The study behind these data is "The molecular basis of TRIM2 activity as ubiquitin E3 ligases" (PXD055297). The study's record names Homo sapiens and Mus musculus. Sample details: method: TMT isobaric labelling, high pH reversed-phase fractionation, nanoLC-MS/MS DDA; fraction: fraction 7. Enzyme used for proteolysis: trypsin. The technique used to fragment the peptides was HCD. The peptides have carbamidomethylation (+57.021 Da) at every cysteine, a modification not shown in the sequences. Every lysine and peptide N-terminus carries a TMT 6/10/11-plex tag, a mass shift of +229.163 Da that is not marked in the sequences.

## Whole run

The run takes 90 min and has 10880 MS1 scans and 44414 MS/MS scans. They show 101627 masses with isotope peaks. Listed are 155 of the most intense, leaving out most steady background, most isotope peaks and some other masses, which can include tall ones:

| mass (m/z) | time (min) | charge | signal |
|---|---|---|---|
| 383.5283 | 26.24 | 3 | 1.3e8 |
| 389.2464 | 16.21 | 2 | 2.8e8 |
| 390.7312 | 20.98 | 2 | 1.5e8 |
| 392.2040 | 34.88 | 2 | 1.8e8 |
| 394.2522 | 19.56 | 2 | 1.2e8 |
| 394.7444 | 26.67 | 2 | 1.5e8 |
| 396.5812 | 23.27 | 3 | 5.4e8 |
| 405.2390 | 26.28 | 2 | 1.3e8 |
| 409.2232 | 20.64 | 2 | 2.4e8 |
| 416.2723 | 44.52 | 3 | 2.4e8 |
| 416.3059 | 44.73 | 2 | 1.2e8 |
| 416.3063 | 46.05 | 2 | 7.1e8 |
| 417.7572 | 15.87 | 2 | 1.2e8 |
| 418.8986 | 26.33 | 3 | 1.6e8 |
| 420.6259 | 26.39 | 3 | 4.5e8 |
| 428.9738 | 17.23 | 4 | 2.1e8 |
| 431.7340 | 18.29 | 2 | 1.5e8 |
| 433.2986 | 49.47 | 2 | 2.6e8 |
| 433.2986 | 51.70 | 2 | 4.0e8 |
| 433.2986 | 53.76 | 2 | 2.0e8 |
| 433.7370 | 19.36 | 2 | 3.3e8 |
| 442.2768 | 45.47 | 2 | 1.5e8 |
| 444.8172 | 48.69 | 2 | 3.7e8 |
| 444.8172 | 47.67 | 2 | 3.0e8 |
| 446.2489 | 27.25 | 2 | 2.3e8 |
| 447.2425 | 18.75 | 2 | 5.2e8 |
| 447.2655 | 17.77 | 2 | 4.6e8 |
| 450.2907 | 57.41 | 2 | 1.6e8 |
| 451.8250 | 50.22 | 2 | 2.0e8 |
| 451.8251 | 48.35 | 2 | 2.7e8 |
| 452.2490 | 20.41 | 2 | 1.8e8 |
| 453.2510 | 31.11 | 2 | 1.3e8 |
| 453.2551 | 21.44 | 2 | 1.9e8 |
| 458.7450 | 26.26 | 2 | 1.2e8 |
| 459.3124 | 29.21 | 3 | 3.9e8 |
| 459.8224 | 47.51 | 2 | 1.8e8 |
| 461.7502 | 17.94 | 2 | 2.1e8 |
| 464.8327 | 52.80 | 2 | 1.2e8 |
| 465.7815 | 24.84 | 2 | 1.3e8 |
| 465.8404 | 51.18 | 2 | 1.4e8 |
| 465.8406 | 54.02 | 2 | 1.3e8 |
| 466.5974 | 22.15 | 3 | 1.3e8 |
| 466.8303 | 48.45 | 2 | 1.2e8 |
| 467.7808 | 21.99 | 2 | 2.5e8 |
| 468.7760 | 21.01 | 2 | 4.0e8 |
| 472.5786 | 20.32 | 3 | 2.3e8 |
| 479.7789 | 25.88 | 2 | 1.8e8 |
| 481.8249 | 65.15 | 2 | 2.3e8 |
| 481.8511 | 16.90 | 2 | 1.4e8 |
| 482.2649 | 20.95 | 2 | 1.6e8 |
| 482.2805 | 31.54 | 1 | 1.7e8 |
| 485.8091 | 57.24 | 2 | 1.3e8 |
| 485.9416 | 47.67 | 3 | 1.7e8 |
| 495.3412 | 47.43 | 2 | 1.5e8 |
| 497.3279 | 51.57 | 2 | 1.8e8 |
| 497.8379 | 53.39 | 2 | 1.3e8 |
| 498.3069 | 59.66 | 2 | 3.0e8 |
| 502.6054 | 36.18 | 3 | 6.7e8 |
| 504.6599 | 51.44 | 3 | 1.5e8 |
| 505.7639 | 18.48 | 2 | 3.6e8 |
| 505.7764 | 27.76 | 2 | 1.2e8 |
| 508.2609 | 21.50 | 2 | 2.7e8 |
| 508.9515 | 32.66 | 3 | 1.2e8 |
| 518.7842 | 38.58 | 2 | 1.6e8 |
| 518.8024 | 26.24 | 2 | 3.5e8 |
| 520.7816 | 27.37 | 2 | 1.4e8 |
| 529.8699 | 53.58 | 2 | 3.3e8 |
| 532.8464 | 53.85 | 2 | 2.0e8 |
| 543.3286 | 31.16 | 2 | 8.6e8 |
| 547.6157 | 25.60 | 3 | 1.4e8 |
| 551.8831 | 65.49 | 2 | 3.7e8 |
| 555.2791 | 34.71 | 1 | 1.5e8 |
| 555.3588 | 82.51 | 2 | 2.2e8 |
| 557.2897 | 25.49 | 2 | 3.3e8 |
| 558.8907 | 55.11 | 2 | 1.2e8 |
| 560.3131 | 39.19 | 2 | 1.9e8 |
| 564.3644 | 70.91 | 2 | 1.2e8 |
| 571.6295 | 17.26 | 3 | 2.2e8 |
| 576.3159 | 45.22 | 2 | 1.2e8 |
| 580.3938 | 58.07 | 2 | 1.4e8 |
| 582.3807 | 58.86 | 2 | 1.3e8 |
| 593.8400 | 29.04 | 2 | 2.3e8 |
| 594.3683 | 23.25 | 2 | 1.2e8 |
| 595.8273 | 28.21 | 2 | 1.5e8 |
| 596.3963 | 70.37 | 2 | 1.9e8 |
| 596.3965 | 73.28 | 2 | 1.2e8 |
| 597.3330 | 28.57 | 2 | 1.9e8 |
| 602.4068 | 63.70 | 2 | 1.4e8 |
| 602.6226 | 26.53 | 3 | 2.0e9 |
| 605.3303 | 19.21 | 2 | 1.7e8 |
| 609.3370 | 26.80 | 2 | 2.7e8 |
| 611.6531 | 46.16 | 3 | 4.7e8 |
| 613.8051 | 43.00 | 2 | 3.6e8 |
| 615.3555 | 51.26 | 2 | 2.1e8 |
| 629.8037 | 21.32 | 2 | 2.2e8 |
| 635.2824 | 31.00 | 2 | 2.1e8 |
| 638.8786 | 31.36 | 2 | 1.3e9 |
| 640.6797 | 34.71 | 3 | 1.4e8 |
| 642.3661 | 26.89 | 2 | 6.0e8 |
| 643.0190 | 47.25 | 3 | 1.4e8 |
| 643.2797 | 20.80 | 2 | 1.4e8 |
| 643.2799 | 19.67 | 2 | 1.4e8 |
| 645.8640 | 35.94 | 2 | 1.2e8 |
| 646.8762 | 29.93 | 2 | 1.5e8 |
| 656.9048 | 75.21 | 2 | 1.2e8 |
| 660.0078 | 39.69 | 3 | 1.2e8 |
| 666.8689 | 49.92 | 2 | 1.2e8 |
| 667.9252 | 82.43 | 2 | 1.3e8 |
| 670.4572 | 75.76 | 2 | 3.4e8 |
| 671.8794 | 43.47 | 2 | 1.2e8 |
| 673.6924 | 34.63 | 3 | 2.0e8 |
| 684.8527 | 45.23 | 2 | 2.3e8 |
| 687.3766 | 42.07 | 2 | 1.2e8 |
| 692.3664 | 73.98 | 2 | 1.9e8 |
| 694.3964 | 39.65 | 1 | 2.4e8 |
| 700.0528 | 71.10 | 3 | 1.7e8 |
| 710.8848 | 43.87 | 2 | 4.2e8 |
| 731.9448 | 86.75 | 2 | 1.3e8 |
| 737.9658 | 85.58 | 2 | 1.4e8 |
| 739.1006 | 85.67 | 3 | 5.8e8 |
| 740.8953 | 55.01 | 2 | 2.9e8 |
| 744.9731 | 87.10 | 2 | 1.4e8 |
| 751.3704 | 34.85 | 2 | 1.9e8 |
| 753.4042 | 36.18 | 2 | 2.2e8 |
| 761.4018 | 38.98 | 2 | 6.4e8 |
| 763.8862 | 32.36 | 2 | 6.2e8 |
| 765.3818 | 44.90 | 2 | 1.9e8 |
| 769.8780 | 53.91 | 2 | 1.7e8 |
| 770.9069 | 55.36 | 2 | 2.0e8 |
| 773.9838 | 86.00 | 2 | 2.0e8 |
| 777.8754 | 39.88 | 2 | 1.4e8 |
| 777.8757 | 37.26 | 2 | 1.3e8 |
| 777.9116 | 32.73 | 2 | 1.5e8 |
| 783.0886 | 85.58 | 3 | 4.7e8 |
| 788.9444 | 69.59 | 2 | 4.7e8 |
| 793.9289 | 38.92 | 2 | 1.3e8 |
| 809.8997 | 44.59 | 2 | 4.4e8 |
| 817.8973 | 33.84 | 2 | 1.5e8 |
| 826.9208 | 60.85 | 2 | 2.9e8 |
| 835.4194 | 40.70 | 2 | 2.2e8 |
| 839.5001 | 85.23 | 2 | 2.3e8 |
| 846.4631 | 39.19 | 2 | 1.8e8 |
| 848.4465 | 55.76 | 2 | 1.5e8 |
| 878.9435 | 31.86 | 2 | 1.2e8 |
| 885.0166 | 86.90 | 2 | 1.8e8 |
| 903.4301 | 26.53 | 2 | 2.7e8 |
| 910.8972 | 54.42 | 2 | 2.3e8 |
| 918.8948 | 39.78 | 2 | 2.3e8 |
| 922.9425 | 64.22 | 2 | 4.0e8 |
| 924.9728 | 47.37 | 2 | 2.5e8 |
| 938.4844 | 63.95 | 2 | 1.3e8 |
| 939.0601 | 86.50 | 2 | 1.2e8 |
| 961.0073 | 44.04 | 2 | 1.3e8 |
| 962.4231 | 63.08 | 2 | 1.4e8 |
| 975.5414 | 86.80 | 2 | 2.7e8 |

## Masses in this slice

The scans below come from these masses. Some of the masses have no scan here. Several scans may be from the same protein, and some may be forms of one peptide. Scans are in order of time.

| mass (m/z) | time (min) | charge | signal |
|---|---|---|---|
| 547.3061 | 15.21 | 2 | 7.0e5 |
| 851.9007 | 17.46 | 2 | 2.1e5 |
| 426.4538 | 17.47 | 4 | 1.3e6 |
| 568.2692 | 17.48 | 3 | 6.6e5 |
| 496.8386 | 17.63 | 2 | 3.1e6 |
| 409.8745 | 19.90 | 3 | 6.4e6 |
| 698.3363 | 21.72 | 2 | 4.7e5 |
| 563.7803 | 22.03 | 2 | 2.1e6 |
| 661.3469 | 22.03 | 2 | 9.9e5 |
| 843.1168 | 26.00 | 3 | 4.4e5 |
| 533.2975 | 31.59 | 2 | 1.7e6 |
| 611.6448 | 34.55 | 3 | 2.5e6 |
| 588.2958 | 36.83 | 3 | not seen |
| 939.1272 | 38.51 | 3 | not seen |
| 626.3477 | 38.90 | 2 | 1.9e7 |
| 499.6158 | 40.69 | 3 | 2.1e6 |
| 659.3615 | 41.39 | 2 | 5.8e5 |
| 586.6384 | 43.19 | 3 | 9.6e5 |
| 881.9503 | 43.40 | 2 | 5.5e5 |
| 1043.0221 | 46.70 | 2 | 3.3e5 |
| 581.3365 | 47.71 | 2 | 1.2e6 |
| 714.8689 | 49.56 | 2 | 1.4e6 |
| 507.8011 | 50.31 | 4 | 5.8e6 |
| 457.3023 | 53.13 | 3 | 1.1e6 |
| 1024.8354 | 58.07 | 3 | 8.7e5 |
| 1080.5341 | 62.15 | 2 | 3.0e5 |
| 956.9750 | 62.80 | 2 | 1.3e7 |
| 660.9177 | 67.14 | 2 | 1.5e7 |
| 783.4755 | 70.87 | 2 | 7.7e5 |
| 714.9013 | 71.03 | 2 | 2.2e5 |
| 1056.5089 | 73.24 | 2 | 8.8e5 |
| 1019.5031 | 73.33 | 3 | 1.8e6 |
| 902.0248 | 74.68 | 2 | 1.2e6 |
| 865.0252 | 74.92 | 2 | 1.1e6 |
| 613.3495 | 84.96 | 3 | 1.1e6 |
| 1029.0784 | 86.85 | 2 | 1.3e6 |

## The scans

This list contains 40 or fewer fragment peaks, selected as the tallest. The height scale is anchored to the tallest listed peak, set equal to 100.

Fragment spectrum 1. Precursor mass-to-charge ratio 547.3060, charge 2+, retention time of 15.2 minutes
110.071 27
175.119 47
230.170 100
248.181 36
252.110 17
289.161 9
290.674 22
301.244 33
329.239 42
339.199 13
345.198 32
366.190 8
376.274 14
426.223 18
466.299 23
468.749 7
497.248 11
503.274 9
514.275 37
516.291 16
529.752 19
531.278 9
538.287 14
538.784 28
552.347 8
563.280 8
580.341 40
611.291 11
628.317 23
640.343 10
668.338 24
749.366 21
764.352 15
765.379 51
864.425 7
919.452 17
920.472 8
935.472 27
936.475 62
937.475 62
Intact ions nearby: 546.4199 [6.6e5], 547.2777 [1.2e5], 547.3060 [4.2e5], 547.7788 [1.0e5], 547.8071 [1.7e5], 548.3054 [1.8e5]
Top hit: VHNPAGNR
Conf.: 99%
Not ruled out: n/a
From: Testin (Tes, Q921W7)
Interpreted peaks:
y(1)	175.119
y(2)	289.161
y(5)	514.275
y(6)	628.317
y(7)	765.379
b(1)	329.239
b(2)	466.299
b(3)	580.341
b(4)++	339.199
y(5)-NH3	497.248
y(6)-NH3	611.291
a(1)	301.244
a(3)	552.347
int(HN)	252.110
Imm-H	110.071
intact tag	230.170

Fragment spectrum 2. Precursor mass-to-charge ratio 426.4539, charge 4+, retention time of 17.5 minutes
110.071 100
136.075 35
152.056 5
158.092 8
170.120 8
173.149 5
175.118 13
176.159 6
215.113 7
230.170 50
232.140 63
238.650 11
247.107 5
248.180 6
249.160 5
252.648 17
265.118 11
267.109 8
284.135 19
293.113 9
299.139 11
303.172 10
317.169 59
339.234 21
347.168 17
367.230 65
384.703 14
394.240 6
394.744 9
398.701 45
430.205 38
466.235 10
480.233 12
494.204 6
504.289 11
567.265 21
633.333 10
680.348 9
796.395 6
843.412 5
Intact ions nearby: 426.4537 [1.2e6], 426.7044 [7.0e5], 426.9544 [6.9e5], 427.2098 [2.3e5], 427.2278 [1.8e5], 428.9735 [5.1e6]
Top hit: HHEYYLHM(ox)DGR
Conf.: 99%
Not ruled out: n/a
From: ATP-binding cassette sub-family D member 3 (Abcd3, P55096)
Interpreted peaks:
y(1)	175.118
y(2)	232.140
y(3)	347.168
y(4)	494.204
b(1)	367.230
b(2)	504.289
b(2)++	252.648
b(3)	633.333
b(3)++	317.169
b(4)	796.395
b(4)++	398.701
b(5)++	480.233
y(1)-NH3	158.092
y(2)-NH3	215.113
y(4)-CH4SO	430.205
y(5)-CH4SO	567.265
y(6)-CH4SO	680.348
y(7)-CH4SO	843.412
a(1)	339.234
int(EY-CO)	265.118
int(HE)	267.109
int(EY)	293.113
Imm-H	110.071
Imm-Y	136.075
intact tag	230.170

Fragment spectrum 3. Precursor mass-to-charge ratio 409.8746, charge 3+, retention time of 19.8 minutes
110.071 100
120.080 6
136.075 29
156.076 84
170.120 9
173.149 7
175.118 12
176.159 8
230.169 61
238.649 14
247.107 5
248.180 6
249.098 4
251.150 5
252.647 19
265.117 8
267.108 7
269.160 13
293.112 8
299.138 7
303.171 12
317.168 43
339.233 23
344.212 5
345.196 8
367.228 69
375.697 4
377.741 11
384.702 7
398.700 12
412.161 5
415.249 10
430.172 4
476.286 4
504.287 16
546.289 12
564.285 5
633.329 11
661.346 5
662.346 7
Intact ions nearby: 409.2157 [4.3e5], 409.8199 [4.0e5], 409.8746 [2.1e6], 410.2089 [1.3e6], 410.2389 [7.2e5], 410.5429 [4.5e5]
Relative to scan 2, the neutral mass is about 475.18 Da lighter. Shared peaks include that scan's b(1), b(2), b(2)++, b(3), b(3)++ and b(4)++.
Top hit: HHEYYLH
Conf.: 98%
Not ruled out: n/a
From: ATP-binding cassette sub-family D member 3 (Abcd3, P55096)
Interpreted peaks:
y(1)	156.076
y(2)	269.160
b(1)	367.228
b(2)	504.287
b(2)++	252.647
b(3)	633.329
b(3)++	317.168
b(4)++	398.700
y(2)-H2O	251.150
a(1)	339.233
int(HE-H2O)	249.098
int(EY-CO)	265.117
int(HE)	267.108
int(EY)	293.112
int(HEY-H2O)	412.161
int(HEY)	430.172
Imm-H	110.071
Imm-Y	136.075
intact tag	230.169

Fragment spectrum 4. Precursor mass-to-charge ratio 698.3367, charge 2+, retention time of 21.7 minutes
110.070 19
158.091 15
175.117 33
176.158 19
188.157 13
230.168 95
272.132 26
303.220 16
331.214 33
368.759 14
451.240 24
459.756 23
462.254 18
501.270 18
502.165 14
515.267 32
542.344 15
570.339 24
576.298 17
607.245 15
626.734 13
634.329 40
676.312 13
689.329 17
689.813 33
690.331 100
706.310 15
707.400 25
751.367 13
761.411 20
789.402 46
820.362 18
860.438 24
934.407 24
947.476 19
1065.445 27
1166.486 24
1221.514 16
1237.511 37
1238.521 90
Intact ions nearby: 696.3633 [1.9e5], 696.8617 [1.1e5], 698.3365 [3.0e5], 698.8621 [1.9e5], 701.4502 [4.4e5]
Top hit: TMNNVASCNR
Conf.: 99%
Not ruled out: n/a
From: TRAF-type zinc finger domain-containing protein 1 (Trafd1, Q3UDK1)
Interpreted peaks:
y(1)	175.117
y(7)	820.362
y(8)	934.407
y(9)	1065.445
b(1)	331.214
b(2)	462.254
b(3)	576.298
b(4)	690.331
b(5)	789.402
b(6)	860.438
b(7)	947.476
y(1)-NH3	158.091
y(2)-NH3	272.132
a(1)	303.220
a(5)	761.411
p-H2O++	689.329
p-NH3++	689.813
intact tag	230.168

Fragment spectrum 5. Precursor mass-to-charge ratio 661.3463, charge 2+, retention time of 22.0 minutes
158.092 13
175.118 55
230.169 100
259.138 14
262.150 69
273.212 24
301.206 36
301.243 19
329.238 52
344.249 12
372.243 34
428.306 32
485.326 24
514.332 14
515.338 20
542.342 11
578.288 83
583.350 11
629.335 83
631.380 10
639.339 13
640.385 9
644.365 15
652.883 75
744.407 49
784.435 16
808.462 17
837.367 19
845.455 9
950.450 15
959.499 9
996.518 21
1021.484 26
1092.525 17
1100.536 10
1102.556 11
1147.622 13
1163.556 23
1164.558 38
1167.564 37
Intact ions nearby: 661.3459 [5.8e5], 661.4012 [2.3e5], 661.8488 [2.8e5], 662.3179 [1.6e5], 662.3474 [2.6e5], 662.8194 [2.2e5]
Top hit: no reliable match

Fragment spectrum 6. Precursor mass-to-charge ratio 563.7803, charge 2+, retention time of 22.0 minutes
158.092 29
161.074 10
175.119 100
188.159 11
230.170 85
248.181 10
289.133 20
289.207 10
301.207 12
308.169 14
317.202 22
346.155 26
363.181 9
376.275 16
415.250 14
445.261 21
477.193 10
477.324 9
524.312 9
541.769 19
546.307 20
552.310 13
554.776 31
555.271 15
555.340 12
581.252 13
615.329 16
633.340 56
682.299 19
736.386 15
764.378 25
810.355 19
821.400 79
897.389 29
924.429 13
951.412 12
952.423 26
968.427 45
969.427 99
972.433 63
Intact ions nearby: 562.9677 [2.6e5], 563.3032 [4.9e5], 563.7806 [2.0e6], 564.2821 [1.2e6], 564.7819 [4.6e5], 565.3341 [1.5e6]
Top hit: SQTSMGMR
Conf.: 99%
Not ruled out: n/a
From: Calcium uptake protein 1, mitochondrial (Micu1, Q8VCX5)
Interpreted peaks:
y(1)	175.119
y(3)	363.181
y(5)	581.252
y(6)	682.299
y(7)	810.355
b(1)	317.202
b(2)	445.261
b(3)	546.307
b(4)	633.340
b(5)	764.378
b(6)	821.400
y(1)-NH3	158.092
y(2)-NH3	289.133
y(3)-NH3	346.155
y(4)-NH3	477.193
b(4)-H2O	615.329
a(1)	289.207
a(5)	736.386
p-H2O++	554.776
p-NH3++	555.271
intact tag	230.170

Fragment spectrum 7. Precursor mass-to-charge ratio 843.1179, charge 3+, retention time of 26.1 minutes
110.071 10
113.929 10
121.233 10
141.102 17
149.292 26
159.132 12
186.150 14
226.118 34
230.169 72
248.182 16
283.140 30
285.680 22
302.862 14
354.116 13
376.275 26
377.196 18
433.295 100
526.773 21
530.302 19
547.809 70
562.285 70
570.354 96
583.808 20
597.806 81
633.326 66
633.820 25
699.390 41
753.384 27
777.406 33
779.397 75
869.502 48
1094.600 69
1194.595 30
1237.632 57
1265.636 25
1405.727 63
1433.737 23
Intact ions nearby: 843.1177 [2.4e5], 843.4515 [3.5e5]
Top hit: HRDDTTPAAAPAPQGLEHGK
Conf.: 99%
Not ruled out: n/a
From: FAD-linked sulfhydryl oxidase ALR (Gfer, P56213)
Interpreted peaks:
y(1)	376.275
y(2)	433.295
y(3)	570.354
y(3)++	285.680
y(4)	699.390
y(6)	869.502
y(8)	1094.600
y(8)++	547.809
b(4)	753.384
b(4)++	377.196
b(7)++	526.773
b(8)++	562.285
b(9)	1194.595
b(9)++	597.806
b(10)	1265.636
b(10)++	633.326
b(12)	1433.737
a(12)	1405.727
int(PQ)	226.118
int(PQG)	283.140
Imm-H	110.071
intact tag	230.169

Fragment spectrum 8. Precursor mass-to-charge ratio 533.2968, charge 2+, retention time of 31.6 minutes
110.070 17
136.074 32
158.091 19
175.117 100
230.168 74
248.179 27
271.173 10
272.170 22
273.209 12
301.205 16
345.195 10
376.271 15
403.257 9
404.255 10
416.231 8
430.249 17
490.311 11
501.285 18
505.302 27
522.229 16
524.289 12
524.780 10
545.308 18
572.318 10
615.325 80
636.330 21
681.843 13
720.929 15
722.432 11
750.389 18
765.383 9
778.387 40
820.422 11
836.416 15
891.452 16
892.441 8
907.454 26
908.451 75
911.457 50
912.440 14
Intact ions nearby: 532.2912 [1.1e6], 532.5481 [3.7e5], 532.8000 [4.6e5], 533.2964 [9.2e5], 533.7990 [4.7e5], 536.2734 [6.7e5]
Top hit: AEANYLR
Conf.: 90%
Not ruled out: n/a
From: Protein O-mannosyl-transferase TMTC2 (Tmtc2, Q56A06)
Interpreted peaks:
y(1)	175.117
y(6)	765.383
b(1)	301.205
b(2)	430.249
b(3)	501.285
b(4)	615.325
b(5)	778.387
y(1)-NH3	158.091
y(2)-NH3	271.173
a(1)	273.209
a(5)	750.389
p-H2O++	524.289
p-NH3++	524.780
Imm-Y	136.074
intact tag	230.168

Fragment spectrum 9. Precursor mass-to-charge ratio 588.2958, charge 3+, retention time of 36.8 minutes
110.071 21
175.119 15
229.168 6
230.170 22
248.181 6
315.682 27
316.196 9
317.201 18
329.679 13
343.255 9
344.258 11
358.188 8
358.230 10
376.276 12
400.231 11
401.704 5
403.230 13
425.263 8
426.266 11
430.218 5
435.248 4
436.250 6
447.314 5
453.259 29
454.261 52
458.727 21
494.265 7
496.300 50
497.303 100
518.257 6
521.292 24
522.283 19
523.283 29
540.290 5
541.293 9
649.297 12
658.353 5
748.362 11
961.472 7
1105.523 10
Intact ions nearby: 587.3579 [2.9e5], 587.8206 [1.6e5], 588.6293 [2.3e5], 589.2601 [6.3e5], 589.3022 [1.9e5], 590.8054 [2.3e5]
Top hit: QYHGSGGVVMDVER
Conf.: 99%
Not ruled out: n/a
From: Transmembrane protein 222 (Tmem222, Q8BVA2)
Interpreted peaks:
y(1)	175.119
y(3)	403.230
y(4)	518.257
y(5)	649.297
y(6)	748.362
y(9)	961.472
y(11)	1105.523
b(1)	358.230
b(2)	521.292
b(3)	658.353
b(3)++	329.679
b(4)++	358.188
b(5)++	401.704
b(6)++	430.218
b(7)++	458.727
Imm-H	110.071
intact tag	230.170

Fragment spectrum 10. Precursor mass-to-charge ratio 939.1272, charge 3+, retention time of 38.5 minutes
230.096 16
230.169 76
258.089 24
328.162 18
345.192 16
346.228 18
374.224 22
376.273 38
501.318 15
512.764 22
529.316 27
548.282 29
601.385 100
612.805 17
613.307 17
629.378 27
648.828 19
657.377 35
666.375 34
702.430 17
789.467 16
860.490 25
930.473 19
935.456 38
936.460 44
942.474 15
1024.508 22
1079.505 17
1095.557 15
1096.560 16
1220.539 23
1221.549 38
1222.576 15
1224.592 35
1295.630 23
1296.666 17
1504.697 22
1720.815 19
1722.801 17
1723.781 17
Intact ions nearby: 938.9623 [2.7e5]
Top hit: EGIHTEQAEAPCMGSQASTPQK
Conf.: 99%
Not ruled out: n/a
From: Zinc finger protein 467 (Znf467, Q8JZL0)
Interpreted peaks:
y(1)	376.273
y(3)	601.385
y(4)	702.430
y(5)	789.467
y(6)	860.490
y(14)	1720.815
b(3)	529.316
b(4)	666.375
b(7)	1024.508
b(7)++	512.764
b(8)	1095.557
b(8)++	548.282
b(9)	1224.592
b(9)++	612.805
b(10)	1295.630
b(21)++	1220.539
b(14)-NH3	1723.781
a(3)	501.318
int(PC-CO)	230.096
int(PC)	258.089
intact tag	230.169
b(9)++ M+1	613.307
b(8) M+1	1096.560

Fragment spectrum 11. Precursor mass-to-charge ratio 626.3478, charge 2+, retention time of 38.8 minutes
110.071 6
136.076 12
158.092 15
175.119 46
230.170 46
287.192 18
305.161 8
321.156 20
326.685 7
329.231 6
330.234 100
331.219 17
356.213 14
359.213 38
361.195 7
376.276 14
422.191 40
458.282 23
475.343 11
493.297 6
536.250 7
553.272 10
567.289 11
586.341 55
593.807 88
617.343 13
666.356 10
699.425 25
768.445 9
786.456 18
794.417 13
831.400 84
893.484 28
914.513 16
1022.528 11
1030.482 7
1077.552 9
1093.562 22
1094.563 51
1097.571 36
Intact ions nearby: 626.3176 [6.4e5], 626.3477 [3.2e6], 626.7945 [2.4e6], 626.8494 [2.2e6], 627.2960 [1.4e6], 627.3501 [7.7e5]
Top hit: EVQISQYR
Conf.: 99%
Not ruled out: n/a
From: REST corepressor 2 (Rcor2, Q8C796)
Interpreted peaks:
y(1)	175.119
y(4)	553.272
y(5)	666.356
y(6)	794.417
y(7)	893.484
b(1)	359.213
b(2)	458.282
b(3)	586.341
b(4)	699.425
b(5)	786.456
b(6)	914.513
y(1)-NH3	158.092
y(2)-NH3	321.156
y(4)-NH3	536.250
b(5)-H2O	768.445
a(1)	331.219
p-H2O++	617.343
Imm-Y	136.076
intact tag	230.170

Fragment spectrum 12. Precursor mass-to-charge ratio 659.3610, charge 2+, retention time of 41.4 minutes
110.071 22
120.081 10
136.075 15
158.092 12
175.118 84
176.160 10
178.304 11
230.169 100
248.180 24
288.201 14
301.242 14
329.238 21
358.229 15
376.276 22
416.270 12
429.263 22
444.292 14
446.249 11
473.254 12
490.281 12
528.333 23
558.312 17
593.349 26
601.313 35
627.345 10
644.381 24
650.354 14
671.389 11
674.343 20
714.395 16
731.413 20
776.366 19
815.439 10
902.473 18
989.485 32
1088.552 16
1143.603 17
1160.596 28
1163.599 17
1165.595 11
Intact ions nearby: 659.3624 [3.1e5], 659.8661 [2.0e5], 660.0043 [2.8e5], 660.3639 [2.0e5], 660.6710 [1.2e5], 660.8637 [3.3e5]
Top hit: VSVESPSIDR
Conf.: 45%
Not ruled out: n/a
From: RIKEN cDNA 2610021A01 gene (2610021A01Rik, E9Q0Q3), if the peptide is right
Interpreted peaks:
y(1)	175.118
y(6)	674.343
y(9)	989.485
b(1)	329.238
b(2)	416.270
b(4)	644.381
b(5)	731.413
b(9)	1143.603
y(1)-NH3	158.092
a(1)	301.242
p-H2O++	650.354
intact tag	230.169

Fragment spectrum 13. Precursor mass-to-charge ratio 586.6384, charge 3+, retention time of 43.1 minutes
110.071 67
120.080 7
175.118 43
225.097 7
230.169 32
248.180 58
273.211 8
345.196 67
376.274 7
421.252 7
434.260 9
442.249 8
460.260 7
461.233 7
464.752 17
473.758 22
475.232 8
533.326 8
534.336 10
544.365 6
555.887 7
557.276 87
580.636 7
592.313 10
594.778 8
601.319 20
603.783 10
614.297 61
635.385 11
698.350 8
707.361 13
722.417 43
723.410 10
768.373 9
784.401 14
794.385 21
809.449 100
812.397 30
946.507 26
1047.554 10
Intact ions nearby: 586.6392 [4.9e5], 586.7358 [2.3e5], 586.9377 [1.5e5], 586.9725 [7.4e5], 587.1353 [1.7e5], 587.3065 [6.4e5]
Top hit: DPN(deam)GPTHSSTLFVR
Conf.: 99%
Not ruled out: n/a
From: Telomeric repeat-binding factor 2-interacting protein 1 (Terf2ip, Q91VL8)
Interpreted peaks:
y(1)	175.118
y(3)	421.252
y(4)	534.336
y(5)	635.385
y(6)	722.417
y(7)	809.449
y(8)	946.507
y(8)++	473.758
y(9)	1047.554
y(11)++	601.319
y(13)++	707.361
b(1)	345.196
b(2)	442.249
b(3)	557.276
b(4)	614.297
b(6)	812.397
b(7)++	475.232
y(8)-H2O++	464.752
y(11)-H2O++	592.313
y(13)-H2O++	698.350
b(6)-H2O	794.385
b(10)-H2O++	603.783
a(6)	784.401
p-H2O+++	580.636
int(HS)	225.097
Imm-H	110.071
Imm-F	120.080
intact tag	230.169

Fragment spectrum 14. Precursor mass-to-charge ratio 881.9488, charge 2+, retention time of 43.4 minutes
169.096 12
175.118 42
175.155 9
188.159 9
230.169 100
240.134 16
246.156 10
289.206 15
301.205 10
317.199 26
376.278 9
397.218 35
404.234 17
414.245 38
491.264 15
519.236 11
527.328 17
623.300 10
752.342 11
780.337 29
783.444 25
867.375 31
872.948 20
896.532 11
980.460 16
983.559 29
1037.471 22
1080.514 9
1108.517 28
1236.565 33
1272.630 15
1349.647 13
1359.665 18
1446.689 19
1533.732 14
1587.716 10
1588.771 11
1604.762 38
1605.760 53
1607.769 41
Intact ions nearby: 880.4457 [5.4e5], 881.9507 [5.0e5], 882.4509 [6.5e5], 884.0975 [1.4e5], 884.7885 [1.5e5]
Top hit: SSSCESLGAQLPAAR
Conf.: 99%
Not ruled out: n/a
From: Phosphatidylinositol-3,5-bisphosphate 3-phosphatase MTMR2 (Mtmr2, Q9Z2D1)
Interpreted peaks:
y(1)	175.118
y(2)	246.156
y(4)	414.245
y(5)	527.328
y(8)	783.444
y(9)	896.532
y(10)	983.559
y(12)	1272.630
y(13)	1359.665
b(1)	317.199
b(2)	404.234
b(3)	491.264
b(5)	780.337
b(6)	867.375
b(7)	980.460
b(8)	1037.471
b(9)	1108.517
b(10)	1236.565
b(11)	1349.647
b(12)	1446.689
b(14)	1588.771
y(4)-NH3	397.218
a(1)	289.206
a(5)	752.342
a(9)	1080.514
p-H2O++	872.948
int(PA)	169.096
int(PAA)	240.134
intact tag	230.169

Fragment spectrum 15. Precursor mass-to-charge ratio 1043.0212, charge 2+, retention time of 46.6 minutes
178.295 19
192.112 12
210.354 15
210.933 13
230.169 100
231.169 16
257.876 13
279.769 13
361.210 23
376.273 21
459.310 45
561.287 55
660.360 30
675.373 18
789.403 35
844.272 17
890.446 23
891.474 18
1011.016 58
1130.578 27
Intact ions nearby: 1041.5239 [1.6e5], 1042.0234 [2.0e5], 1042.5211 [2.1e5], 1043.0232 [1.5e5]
Top hit: MAEVETPTGAETDM(ox)K with an M+1 precursor
Conf.: 80%
Not ruled out: MAEVETP(ox)TGAETDMK with an M+1 precursor (prob. 10%)
The site of the modification is ambiguous.
From: Transmembrane protein 222 (Tmem222, Q8BVA2)
Interpreted peaks, taking the likeliest candidate:
y(1)	376.273
b(1)	361.210
b(3)	561.287
b(4)	660.360
b(5)	789.403
b(6)	890.446
y(2)-CH4SO	459.310
intact tag	230.169

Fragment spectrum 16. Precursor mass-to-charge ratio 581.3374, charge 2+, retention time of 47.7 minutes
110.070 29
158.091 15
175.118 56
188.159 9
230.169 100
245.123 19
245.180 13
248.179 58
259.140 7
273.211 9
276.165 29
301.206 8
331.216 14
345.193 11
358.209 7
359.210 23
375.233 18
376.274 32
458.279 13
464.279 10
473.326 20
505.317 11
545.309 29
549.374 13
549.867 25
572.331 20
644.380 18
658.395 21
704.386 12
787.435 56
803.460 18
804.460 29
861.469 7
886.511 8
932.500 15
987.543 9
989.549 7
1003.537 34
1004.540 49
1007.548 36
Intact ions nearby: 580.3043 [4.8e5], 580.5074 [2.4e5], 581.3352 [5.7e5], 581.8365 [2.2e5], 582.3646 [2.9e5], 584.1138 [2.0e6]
Top hit: EVSIEISR
Conf.: 98%
Not ruled out: n/a
From: Netrin receptor UNC5C (Unc5c, O08747)
Interpreted peaks:
y(1)	175.118
y(3)	375.233
y(6)	704.386
y(7)	803.460
b(1)	359.210
b(2)	458.279
b(3)	545.309
b(4)	658.395
b(5)	787.435
b(7)	987.543
y(1)-NH3	158.091
y(2)-NH3	245.123
y(3)-NH3	358.209
a(1)	331.216
p-H2O++	572.331
intact tag	230.169

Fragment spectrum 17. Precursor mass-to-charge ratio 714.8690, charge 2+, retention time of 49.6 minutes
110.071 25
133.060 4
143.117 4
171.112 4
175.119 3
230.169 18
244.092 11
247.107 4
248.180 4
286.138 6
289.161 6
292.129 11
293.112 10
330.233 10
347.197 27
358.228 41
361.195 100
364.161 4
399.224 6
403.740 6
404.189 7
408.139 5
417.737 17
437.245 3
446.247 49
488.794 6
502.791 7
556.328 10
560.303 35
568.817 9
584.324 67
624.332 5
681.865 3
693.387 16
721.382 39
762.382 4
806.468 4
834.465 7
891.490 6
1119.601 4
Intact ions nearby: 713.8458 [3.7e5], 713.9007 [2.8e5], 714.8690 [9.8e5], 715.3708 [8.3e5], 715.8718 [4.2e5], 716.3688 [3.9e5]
Top hit: QPEHLGLDQY
Conf.: 99%
Not ruled out: n/a
From: Calcium uptake protein 1, mitochondrial (Micu1, Q8VCX5)
Interpreted peaks:
b(1)	358.228
b(3)	584.324
b(4)	721.382
b(5)	834.465
b(5)++	417.737
b(6)	891.490
b(6)++	446.247
b(7)++	502.791
b(8)	1119.601
b(8)++	560.303
b(9)++	624.332
y(2)-H2O	292.129
y(2)-NH3	293.112
y(3)-NH3	408.139
b(6)-H2O++	437.245
a(1)	330.233
a(3)	556.328
a(4)	693.387
a(5)	806.468
int(LG-CO)	143.117
int(LG)	171.112
int(DQ)	244.092
int(GLD)	286.138
int(PEH)	364.161
int(LGLD)	399.224
Imm-H	110.071
intact tag	230.169

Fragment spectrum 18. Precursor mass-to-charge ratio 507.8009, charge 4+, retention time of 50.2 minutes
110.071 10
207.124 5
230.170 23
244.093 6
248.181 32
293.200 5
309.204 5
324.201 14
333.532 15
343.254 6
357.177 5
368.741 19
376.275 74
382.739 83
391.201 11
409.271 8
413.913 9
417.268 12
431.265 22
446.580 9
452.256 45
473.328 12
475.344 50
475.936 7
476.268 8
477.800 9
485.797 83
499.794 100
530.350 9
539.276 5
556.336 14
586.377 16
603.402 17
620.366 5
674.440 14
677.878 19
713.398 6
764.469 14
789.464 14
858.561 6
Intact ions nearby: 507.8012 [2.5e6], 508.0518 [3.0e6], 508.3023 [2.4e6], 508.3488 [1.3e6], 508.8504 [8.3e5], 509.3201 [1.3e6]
Top hit: no reliable match

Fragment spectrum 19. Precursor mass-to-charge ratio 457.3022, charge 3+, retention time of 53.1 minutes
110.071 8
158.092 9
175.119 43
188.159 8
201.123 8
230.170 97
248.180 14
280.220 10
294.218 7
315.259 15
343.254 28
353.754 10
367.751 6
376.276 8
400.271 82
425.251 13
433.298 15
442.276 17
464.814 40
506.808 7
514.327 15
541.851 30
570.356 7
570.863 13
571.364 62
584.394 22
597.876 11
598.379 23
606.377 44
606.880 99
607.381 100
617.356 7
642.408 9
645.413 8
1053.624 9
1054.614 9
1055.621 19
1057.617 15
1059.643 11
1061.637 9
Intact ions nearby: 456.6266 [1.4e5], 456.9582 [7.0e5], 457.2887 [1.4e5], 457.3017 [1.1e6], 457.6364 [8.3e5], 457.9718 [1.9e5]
Top hit: LLDKPGLR
Conf.: 99%
Not ruled out: n/a
From: 1,5-anhydro-D-fructose reductase (Akr1e2, Q9DCT1)
Interpreted peaks:
y(1)	175.119
y(4)	442.276
y(5)++	400.271
y(7)++	514.327
b(1)	343.254
b(3)	571.364
b(4)++	464.814
b(6)++	541.851
y(1)-NH3	158.092
y(4)-NH3	425.251
a(1)	315.259
intact tag	230.170

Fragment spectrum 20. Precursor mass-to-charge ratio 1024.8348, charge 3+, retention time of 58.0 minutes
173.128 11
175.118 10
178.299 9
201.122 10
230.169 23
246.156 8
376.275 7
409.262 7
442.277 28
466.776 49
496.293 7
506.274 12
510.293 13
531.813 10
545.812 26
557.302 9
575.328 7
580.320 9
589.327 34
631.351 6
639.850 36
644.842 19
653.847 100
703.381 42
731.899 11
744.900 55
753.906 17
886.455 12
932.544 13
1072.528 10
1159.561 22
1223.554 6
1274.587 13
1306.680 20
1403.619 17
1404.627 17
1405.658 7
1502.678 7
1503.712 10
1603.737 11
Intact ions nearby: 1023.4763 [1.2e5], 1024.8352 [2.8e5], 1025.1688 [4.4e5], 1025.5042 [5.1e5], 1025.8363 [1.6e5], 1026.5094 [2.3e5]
Top hit: KTEDSASEVTVEDSGESLEDLM(ox)AR
Conf.: 99%
Not ruled out: n/a
From: Ubiquitin-like modifier-activating enzyme 5 (Uba5, Q8VE47)
Interpreted peaks:
y(1)	175.118
y(2)	246.156
y(4)	506.274
y(11)	1223.554
b(3)++	409.262
b(4)	932.544
b(4)++	466.776
b(5)++	510.293
b(6)++	545.812
b(7)++	589.327
b(8)	1306.680
b(8)++	653.847
b(9)++	703.381
b(10)++	753.906
y(4)-CH4SO	442.277
y(5)-CH4SO	557.302
y(10)-CH4SO	1072.528
y(11)-CH4SO	1159.561
y(12)-CH4SO	1274.587
y(13)-CH4SO	1403.619
y(15)-CH4SO	1603.737
b(7)-H2O++	580.320
b(8)-H2O++	644.842
b(10)-H2O++	744.900
b(22)-NH3++	1405.658
int(VT-CO)	173.128
int(VT)	201.122
intact tag	230.169
y(13)-CH4SO M+1	1404.627

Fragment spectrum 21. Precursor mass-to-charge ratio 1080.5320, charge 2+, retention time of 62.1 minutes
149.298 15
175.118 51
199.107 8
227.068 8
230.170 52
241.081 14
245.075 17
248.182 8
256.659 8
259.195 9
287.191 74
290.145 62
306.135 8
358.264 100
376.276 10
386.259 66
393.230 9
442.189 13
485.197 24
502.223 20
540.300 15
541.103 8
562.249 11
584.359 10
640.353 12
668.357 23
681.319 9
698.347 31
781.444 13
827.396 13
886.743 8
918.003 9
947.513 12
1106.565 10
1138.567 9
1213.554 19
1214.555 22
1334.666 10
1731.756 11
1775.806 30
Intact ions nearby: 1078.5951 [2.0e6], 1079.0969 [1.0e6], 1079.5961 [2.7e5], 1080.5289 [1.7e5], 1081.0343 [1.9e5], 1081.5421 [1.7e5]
Top hit: GVPTFTDSAVEEPVPDDR
Conf.: 90%
Not ruled out: n/a
From: Equilibrative nucleoside transporter 4 (Slc29a4, Q8R139)
Interpreted peaks:
y(1)	175.118
y(2)	290.145
y(4)	502.223
y(6)	698.347
y(7)	827.396
y(11)	1213.554
b(1)	287.191
b(2)	386.259
b(4)	584.359
b(7)	947.513
y(4)-NH3	485.197
y(6)-NH3	681.319
a(1)	259.195
a(2)	358.264
int(PT)	199.107
int(PTFTD)	562.249
intact tag	230.170
y(11) M+1	1214.555

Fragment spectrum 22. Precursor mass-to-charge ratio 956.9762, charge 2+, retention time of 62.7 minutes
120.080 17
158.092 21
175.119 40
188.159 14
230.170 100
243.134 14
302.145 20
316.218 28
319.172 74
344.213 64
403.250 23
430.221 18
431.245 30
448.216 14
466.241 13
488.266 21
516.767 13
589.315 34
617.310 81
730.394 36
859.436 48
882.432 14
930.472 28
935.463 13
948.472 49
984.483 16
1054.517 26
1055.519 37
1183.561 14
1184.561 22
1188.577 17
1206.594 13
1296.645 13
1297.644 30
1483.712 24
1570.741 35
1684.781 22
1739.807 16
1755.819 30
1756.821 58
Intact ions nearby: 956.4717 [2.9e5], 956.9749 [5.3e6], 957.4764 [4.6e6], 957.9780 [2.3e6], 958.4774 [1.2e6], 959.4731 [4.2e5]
Top hit: NSGELEATSSFLESGR
Conf.: 99%
Not ruled out: n/a
From: Telomeric repeat-binding factor 2-interacting protein 1 (Terf2ip, Q91VL8)
Interpreted peaks:
y(1)	175.119
y(3)	319.172
y(4)	448.216
y(8)	882.432
y(10)	1054.517
y(11)	1183.561
y(12)	1296.645
b(1)	344.213
b(2)	431.245
b(3)	488.266
b(4)	617.310
b(5)	730.394
b(6)	859.436
b(7)	930.472
y(1)-NH3	158.092
y(3)-NH3	302.145
a(1)	316.218
a(2)	403.250
a(4)	589.315
int(EL)	243.134
Imm-F	120.080
intact tag	230.170

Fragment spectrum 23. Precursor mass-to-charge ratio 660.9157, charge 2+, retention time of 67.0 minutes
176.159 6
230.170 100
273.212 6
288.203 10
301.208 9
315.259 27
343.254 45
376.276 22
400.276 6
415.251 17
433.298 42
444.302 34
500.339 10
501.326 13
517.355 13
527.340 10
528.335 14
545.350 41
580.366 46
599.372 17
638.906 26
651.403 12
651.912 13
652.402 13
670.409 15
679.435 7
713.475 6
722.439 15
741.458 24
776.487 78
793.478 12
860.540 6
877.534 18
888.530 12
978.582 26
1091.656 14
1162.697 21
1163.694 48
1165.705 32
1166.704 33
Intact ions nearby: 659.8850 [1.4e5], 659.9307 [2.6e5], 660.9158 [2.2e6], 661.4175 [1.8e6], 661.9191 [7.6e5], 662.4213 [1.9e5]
Top hit: LTTPVFGK
Conf.: 99%
Not ruled out: n/a
From: Lanosterol 14-alpha demethylase (Cyp51a1, Q8K0C4)
Interpreted peaks:
y(1)	376.276
y(2)	433.298
y(3)	580.366
y(4)	679.435
y(5)	776.487
y(6)	877.534
y(7)	978.582
b(1)	343.254
b(2)	444.302
b(3)	545.350
b(3)-H2O	527.340
a(1)	315.259
a(3)	517.355
p-H2O++	651.912
p-NH3++	652.402
intact tag	230.170

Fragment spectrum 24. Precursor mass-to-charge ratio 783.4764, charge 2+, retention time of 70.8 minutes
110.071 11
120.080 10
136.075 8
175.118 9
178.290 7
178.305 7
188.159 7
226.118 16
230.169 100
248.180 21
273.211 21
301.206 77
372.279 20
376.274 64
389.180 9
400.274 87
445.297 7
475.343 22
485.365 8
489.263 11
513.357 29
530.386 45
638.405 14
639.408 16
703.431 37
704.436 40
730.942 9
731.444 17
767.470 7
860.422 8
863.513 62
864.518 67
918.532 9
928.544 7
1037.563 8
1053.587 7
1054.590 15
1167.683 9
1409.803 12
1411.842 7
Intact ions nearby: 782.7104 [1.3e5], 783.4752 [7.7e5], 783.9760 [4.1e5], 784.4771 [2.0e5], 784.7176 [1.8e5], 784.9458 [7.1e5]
Top hit: AVIW(kyn)PQYVK
Conf.: 90%
Not ruled out: n/a
From: Growth hormone-inducible transmembrane protein (Ghitm, Q91VC9)
Interpreted peaks:
y(1)	376.274
y(2)	475.343
y(3)	638.405
y(5)	863.513
y(6)	1053.587
b(1)	301.206
b(2)	400.274
b(3)	513.357
b(4)	703.431
b(6)	928.544
a(1)	273.211
a(2)	372.279
a(3)	485.365
int(PQ)	226.118
int(PQY)	389.180
Imm-Y	136.075
intact tag	230.169
y(5) M+1	864.518

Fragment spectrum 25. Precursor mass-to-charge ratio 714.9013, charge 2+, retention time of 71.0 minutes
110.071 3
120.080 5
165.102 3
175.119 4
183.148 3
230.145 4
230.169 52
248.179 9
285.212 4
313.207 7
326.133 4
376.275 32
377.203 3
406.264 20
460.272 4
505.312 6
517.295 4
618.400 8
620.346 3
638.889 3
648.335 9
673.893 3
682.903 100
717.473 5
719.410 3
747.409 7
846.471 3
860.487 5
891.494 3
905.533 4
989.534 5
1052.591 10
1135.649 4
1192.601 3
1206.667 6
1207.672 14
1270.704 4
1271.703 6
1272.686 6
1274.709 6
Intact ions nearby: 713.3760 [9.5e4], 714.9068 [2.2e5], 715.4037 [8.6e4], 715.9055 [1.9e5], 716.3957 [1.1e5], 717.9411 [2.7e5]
Top hit: M(ox)FGMVLEK
Conf.: 99%
Not ruled out: n/a
From: Exportin-2 (Cse1l, Q9ERK4)
Interpreted peaks:
y(1)	376.275
y(2)	505.312
y(3)	618.400
y(4)	717.473
y(6)	905.533
y(7)	1052.591
b(1)	377.203
b(2)-CH4SO	460.272
b(3)-CH4SO	517.295
b(4)-CH4SO	648.335
b(6)-CH4SO	860.487
b(7)-CH4SO	989.534
p-CH4SO++	682.903
Imm-F	120.080
intact tag	230.169

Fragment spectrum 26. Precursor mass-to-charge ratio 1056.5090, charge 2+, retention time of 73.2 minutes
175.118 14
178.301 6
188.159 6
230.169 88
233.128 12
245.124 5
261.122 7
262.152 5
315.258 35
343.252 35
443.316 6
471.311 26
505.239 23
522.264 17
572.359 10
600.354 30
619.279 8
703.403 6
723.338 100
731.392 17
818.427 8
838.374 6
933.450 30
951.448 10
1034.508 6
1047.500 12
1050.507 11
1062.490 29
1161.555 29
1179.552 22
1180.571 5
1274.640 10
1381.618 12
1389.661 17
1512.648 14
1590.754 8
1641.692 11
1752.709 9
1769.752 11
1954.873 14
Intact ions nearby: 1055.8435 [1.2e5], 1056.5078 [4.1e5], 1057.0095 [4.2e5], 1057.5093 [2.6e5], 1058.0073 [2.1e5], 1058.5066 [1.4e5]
Top hit: IQEMSDEVLDSNPYSR
Conf.: 99%
Not ruled out: n/a
From: Ubiquitin-like modifier-activating enzyme 5 (Uba5, Q8VE47)
Interpreted peaks:
y(1)	175.118
y(2)	262.152
y(4)	522.264
y(6)	723.338
y(7)	838.374
y(8)	951.448
y(9)	1050.507
y(10)	1179.552
y(12)	1381.618
y(13)	1512.648
y(14)	1641.692
y(15)	1769.752
b(1)	343.252
b(2)	471.311
b(3)	600.354
b(4)	731.392
b(5)	818.427
b(6)	933.450
b(7)	1062.490
b(8)	1161.555
b(9)	1274.640
b(10)	1389.661
b(12)	1590.754
y(2)-NH3	245.124
y(4)-NH3	505.239
y(5)-NH3	619.279
y(15)-NH3	1752.709
a(1)	315.258
a(2)	443.316
a(3)	572.359
p-H2O++	1047.500
int(PY-CO)	233.128
int(PY)	261.122
intact tag	230.169

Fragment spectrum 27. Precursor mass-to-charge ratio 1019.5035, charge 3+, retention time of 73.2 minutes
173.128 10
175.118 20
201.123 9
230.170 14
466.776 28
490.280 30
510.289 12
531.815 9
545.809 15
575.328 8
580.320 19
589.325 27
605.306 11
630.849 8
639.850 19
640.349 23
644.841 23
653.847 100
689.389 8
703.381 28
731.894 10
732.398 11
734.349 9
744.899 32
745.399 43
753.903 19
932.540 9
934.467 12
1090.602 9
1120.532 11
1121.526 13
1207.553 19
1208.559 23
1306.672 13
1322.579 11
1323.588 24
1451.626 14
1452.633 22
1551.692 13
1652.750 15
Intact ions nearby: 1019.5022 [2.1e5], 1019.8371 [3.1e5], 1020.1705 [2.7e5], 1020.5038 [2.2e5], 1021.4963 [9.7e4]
Compared with scan 20, this peptide measures about 15.99 Da lighter. The peaks in common include scan 20's b(5)++, b(6)++, b(7)++, b(8), b(8)++, b(9)++, b(10)++ and y(1). Moved by the same mass: scan 20's y(4) to 490.280, y(11) to 1207.553.
Top hit: KTEDSASEVTVEDSGESLEDLMAR
Conf.: 99%
Not ruled out: n/a
From: Ubiquitin-like modifier-activating enzyme 5 (Uba5, Q8VE47)
Interpreted peaks:
y(1)	175.118
y(4)	490.280
y(5)	605.306
y(6)	734.349
y(8)	934.467
y(10)	1120.532
y(11)	1207.553
y(12)	1322.579
y(13)	1451.626
b(4)	932.540
b(4)++	466.776
b(5)++	510.289
b(6)	1090.602
b(6)++	545.809
b(7)++	589.325
b(8)	1306.672
b(8)++	653.847
b(9)++	703.381
b(10)++	753.903
b(7)-H2O++	580.320
b(8)-H2O++	644.841
b(10)-H2O++	744.899
b(10)-NH3++	745.399
int(VT-CO)	173.128
int(VT)	201.123
intact tag	230.170
y(11) M+1	1208.559
y(13) M+1	1452.633

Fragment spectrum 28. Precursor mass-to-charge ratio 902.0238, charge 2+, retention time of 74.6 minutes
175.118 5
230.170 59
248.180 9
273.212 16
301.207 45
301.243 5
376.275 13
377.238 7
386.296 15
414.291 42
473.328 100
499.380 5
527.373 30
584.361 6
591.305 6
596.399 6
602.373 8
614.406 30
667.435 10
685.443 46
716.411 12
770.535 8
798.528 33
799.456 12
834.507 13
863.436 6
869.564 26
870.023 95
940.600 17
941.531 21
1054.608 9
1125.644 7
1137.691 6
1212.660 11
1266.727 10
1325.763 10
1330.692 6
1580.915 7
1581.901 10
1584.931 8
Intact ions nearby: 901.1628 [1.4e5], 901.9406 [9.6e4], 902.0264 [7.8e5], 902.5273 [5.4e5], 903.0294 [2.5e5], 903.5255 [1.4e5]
Top hit: AILSAIAAM(ox)NEPK
Conf.: 99%
Not ruled out: n/a
From: Heterochromatin protein 1-binding protein 3 (Hp1bp3, Q3TEA8)
Interpreted peaks:
y(1)	376.275
y(2)	473.328
y(3)	602.373
y(4)	716.411
b(1)	301.207
b(2)	414.291
b(3)	527.373
b(4)	614.406
b(5)	685.443
b(6)	798.528
b(7)	869.564
b(8)	940.600
y(3)-H2O	584.361
y(8)-CH4SO	1054.608
y(9)-CH4SO	1125.644
y(11)-CH4SO	1325.763
b(4)-H2O	596.399
b(5)-H2O	667.435
b(11)-CH4SO	1266.727
a(1)	273.212
a(2)	386.296
a(3)	499.380
a(6)	770.535
p-CH4SO++	870.023
intact tag	230.170

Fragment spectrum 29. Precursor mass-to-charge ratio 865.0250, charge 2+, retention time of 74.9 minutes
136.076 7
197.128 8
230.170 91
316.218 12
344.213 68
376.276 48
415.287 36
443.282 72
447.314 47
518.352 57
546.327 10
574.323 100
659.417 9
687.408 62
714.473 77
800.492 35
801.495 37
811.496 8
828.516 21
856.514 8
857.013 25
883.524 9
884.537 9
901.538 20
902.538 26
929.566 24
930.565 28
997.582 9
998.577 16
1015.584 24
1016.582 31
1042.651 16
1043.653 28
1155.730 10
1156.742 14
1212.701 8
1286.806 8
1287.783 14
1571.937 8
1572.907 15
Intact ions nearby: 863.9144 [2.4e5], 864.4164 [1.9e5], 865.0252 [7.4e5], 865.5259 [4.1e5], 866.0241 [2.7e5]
Top hit: NVMILTNPVAAK
Conf.: 99%
Not ruled out: n/a
From: Testin (Tes, Q921W7)
Interpreted peaks:
y(1)	376.276
y(2)	447.314
y(3)	518.352
y(5)	714.473
y(6)	828.516
y(7)	929.566
y(8)	1042.651
y(9)	1155.730
b(1)	344.213
b(2)	443.282
b(3)	574.323
b(4)	687.408
b(5)	800.492
b(6)	901.538
b(7)	1015.584
y(6)-NH3	811.496
b(6)-H2O	883.524
b(7)-H2O	997.582
a(1)	316.218
a(2)	415.287
a(3)	546.327
a(4)	659.417
p-NH3++	856.514
int(PV)	197.128
intact tag	230.170
y(7) M+1	930.565
y(9) M+1	1156.742

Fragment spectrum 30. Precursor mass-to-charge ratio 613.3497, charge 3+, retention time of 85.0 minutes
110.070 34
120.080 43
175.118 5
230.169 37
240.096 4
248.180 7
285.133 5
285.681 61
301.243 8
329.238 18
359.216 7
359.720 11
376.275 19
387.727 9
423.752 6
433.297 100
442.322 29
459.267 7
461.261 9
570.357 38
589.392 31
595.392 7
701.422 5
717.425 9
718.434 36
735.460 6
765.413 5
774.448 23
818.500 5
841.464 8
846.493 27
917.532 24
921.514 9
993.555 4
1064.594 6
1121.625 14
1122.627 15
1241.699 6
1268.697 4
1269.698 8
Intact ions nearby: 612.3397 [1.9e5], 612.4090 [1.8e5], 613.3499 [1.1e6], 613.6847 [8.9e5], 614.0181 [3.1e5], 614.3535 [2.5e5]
Top hit: VLFEQAFGFHGK
Conf.: 99%
Not ruled out: n/a
From: REST corepressor 2 (Rcor2, Q8C796)
Interpreted peaks:
y(1)	376.275
y(2)	433.297
y(3)	570.357
y(3)++	285.681
y(4)	717.425
y(4)++	359.216
y(5)	774.448
y(5)++	387.727
y(6)	921.514
y(6)++	461.261
b(1)	329.238
b(2)	442.322
b(3)	589.392
b(4)	718.434
b(5)	846.493
b(6)	917.532
b(7)	1064.594
b(8)	1121.625
b(9)	1268.697
a(1)	301.243
a(5)	818.500
int(FH)	285.133
Imm-H	110.070
Imm-F	120.080
intact tag	230.169
b(8) M+1	1122.627

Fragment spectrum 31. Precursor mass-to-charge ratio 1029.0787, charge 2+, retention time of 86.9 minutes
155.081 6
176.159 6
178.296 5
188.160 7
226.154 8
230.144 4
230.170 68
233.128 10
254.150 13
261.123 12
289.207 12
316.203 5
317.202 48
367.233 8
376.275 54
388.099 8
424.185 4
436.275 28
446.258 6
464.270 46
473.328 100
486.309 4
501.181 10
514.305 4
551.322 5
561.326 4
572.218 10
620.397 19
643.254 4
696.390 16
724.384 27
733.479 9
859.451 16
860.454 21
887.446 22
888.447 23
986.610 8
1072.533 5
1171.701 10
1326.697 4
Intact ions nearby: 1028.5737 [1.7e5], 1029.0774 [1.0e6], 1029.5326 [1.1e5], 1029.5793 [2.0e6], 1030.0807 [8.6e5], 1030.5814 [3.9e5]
Top hit: SFPYYPSPGVLFPK
Conf.: 99%
Not ruled out: n/a
From: Heterochromatin protein 1-binding protein 3 (Hp1bp3, Q3TEA8)
Interpreted peaks:
y(1)	376.275
y(2)	473.328
y(3)	620.397
y(4)	733.479
b(1)	317.202
b(2)	464.270
b(3)	561.326
b(4)	724.384
b(5)	887.446
b(2)-H2O	446.258
a(1)	289.207
a(2)	436.275
a(4)	696.390
a(5)	859.451
int(PG)	155.081
int(PY-CO)	233.128
int(PGV)	254.150
int(PY)	261.123
int(PGVL)	367.233
int(PYY)	424.185
int(PGVLF)	514.305
int(PSPGVL)	551.322
intact tag	230.170
b(5) M+1	888.447

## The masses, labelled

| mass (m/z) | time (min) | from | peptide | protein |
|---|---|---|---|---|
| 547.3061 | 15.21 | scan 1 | VHNPAGNR | Tes |
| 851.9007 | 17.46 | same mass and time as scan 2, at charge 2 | HHEYYLHM(ox)DGR | Abcd3 |
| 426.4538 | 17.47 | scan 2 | HHEYYLHM(ox)DGR | Abcd3 |
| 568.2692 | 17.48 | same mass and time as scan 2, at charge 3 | HHEYYLHM(ox)DGR | Abcd3 |
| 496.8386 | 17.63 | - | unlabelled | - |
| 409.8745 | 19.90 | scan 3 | HHEYYLH | Abcd3 |
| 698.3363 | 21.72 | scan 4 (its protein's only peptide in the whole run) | TMNNVASCNR | Trafd1 (rests on one peptide) |
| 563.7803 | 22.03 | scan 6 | SQTSMGMR | Micu1 |
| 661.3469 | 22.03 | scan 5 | unlabelled | - |
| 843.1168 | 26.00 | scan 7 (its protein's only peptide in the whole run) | HRDDTTPAAAPAPQGLEHGK | Gfer (rests on one peptide) |
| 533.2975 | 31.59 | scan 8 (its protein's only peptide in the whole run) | AEANYLR | Tmtc2 (rests on one peptide) |
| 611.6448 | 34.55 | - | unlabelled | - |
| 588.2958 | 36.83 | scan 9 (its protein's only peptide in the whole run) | QYHGSGGVVMDVER | Tmem222 (rests on one peptide) |
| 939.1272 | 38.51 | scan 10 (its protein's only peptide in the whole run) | EGIHTEQAEAPCMGSQASTPQK | Znf467 (rests on one peptide) |
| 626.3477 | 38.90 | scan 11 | EVQISQYR | Rcor2 |
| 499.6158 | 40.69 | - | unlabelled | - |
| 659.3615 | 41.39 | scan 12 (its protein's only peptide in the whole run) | VSVESPSIDR (only a guess) | RIKEN cDNA 2610021A01 gene (E9Q0Q3), if the peptide is right (rests on one peptide) |
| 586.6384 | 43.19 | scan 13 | DPN(deam)GPTHSSTLFVR | Terf2ip |
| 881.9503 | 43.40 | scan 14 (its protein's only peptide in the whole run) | SSSCESLGAQLPAAR | Mtmr2 (rests on one peptide) |
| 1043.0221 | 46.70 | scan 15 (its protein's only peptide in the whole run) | MAEVETPTGAETDM(ox)K with an M+1 precursor (site uncertain) | Tmem222 (rests on one peptide) |
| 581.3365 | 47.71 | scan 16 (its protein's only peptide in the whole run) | EVSIEISR | Unc5c (rests on one peptide) |
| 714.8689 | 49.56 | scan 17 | QPEHLGLDQY | Micu1 |
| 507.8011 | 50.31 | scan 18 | unlabelled | - |
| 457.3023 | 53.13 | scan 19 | LLDKPGLR | Akr1e2 |
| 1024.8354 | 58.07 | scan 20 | KTEDSASEVTVEDSGESLEDLM(ox)AR | Uba5 |
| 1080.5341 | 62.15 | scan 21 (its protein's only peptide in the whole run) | GVPTFTDSAVEEPVPDDR | Slc29a4 (rests on one peptide) |
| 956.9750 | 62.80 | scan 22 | NSGELEATSSFLESGR | Terf2ip |
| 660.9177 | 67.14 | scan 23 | LTTPVFGK | Cyp51a1 |
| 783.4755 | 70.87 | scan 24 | AVIW(kyn)PQYVK | Ghitm |
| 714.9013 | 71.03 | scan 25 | M(ox)FGMVLEK | Cse1l |
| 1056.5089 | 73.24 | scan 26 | IQEMSDEVLDSNPYSR | Uba5 |
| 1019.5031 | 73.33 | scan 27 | KTEDSASEVTVEDSGESLEDLMAR | Uba5 |
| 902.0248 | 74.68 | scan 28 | AILSAIAAM(ox)NEPK | Hp1bp3 |
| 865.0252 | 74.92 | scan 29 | NVMILTNPVAAK | Tes |
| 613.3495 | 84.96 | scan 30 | VLFEQAFGFHGK | Rcor2 |
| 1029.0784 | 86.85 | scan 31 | SFPYYPSPGVLFPK | Hp1bp3 |

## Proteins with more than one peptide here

- Scans 1 and 29: 2 peptides of Testin (Tes, Q921W7). These scans cover residues 90-101 and 205-212 of its 419 residues.
- Scans 2 and 3: 2 peptides of ATP-binding cassette sub-family D member 3 (Abcd3, P55096). These scans cover residues 632-642 of its 659 residues.
- Scans 6 and 17: 2 peptides of Calcium uptake protein 1, mitochondrial (Micu1, Q8VCX5). These scans cover residues 164-173 and 254-261 of its 477 residues.
- Scans 9 and 15: 2 peptides of Transmembrane protein 222 (Tmem222, Q8BVA2). These scans cover residues 21-49 of its 208 residues.
- Scans 11 and 30: 2 peptides of REST corepressor 2 (Rcor2, Q8C796). These scans cover residues 141-152 and 242-249 of its 523 residues.
- Scans 13 and 22: 2 peptides of Telomeric repeat-binding factor 2-interacting protein 1 (Terf2ip, Q91VL8). These scans cover residues 10-23 and 333-348 of its 393 residues.
- Scans 20, 26 and 27: 2 peptides of Ubiquitin-like modifier-activating enzyme 5 (Uba5, Q8VE47). These scans cover residues 38-53 and 376-399 of its 403 residues.
- Scans 28 and 31: 2 peptides of Heterochromatin protein 1-binding protein 3 (Hp1bp3, Q3TEA8). These scans cover residues 345-357 and 412-425 of its 554 residues.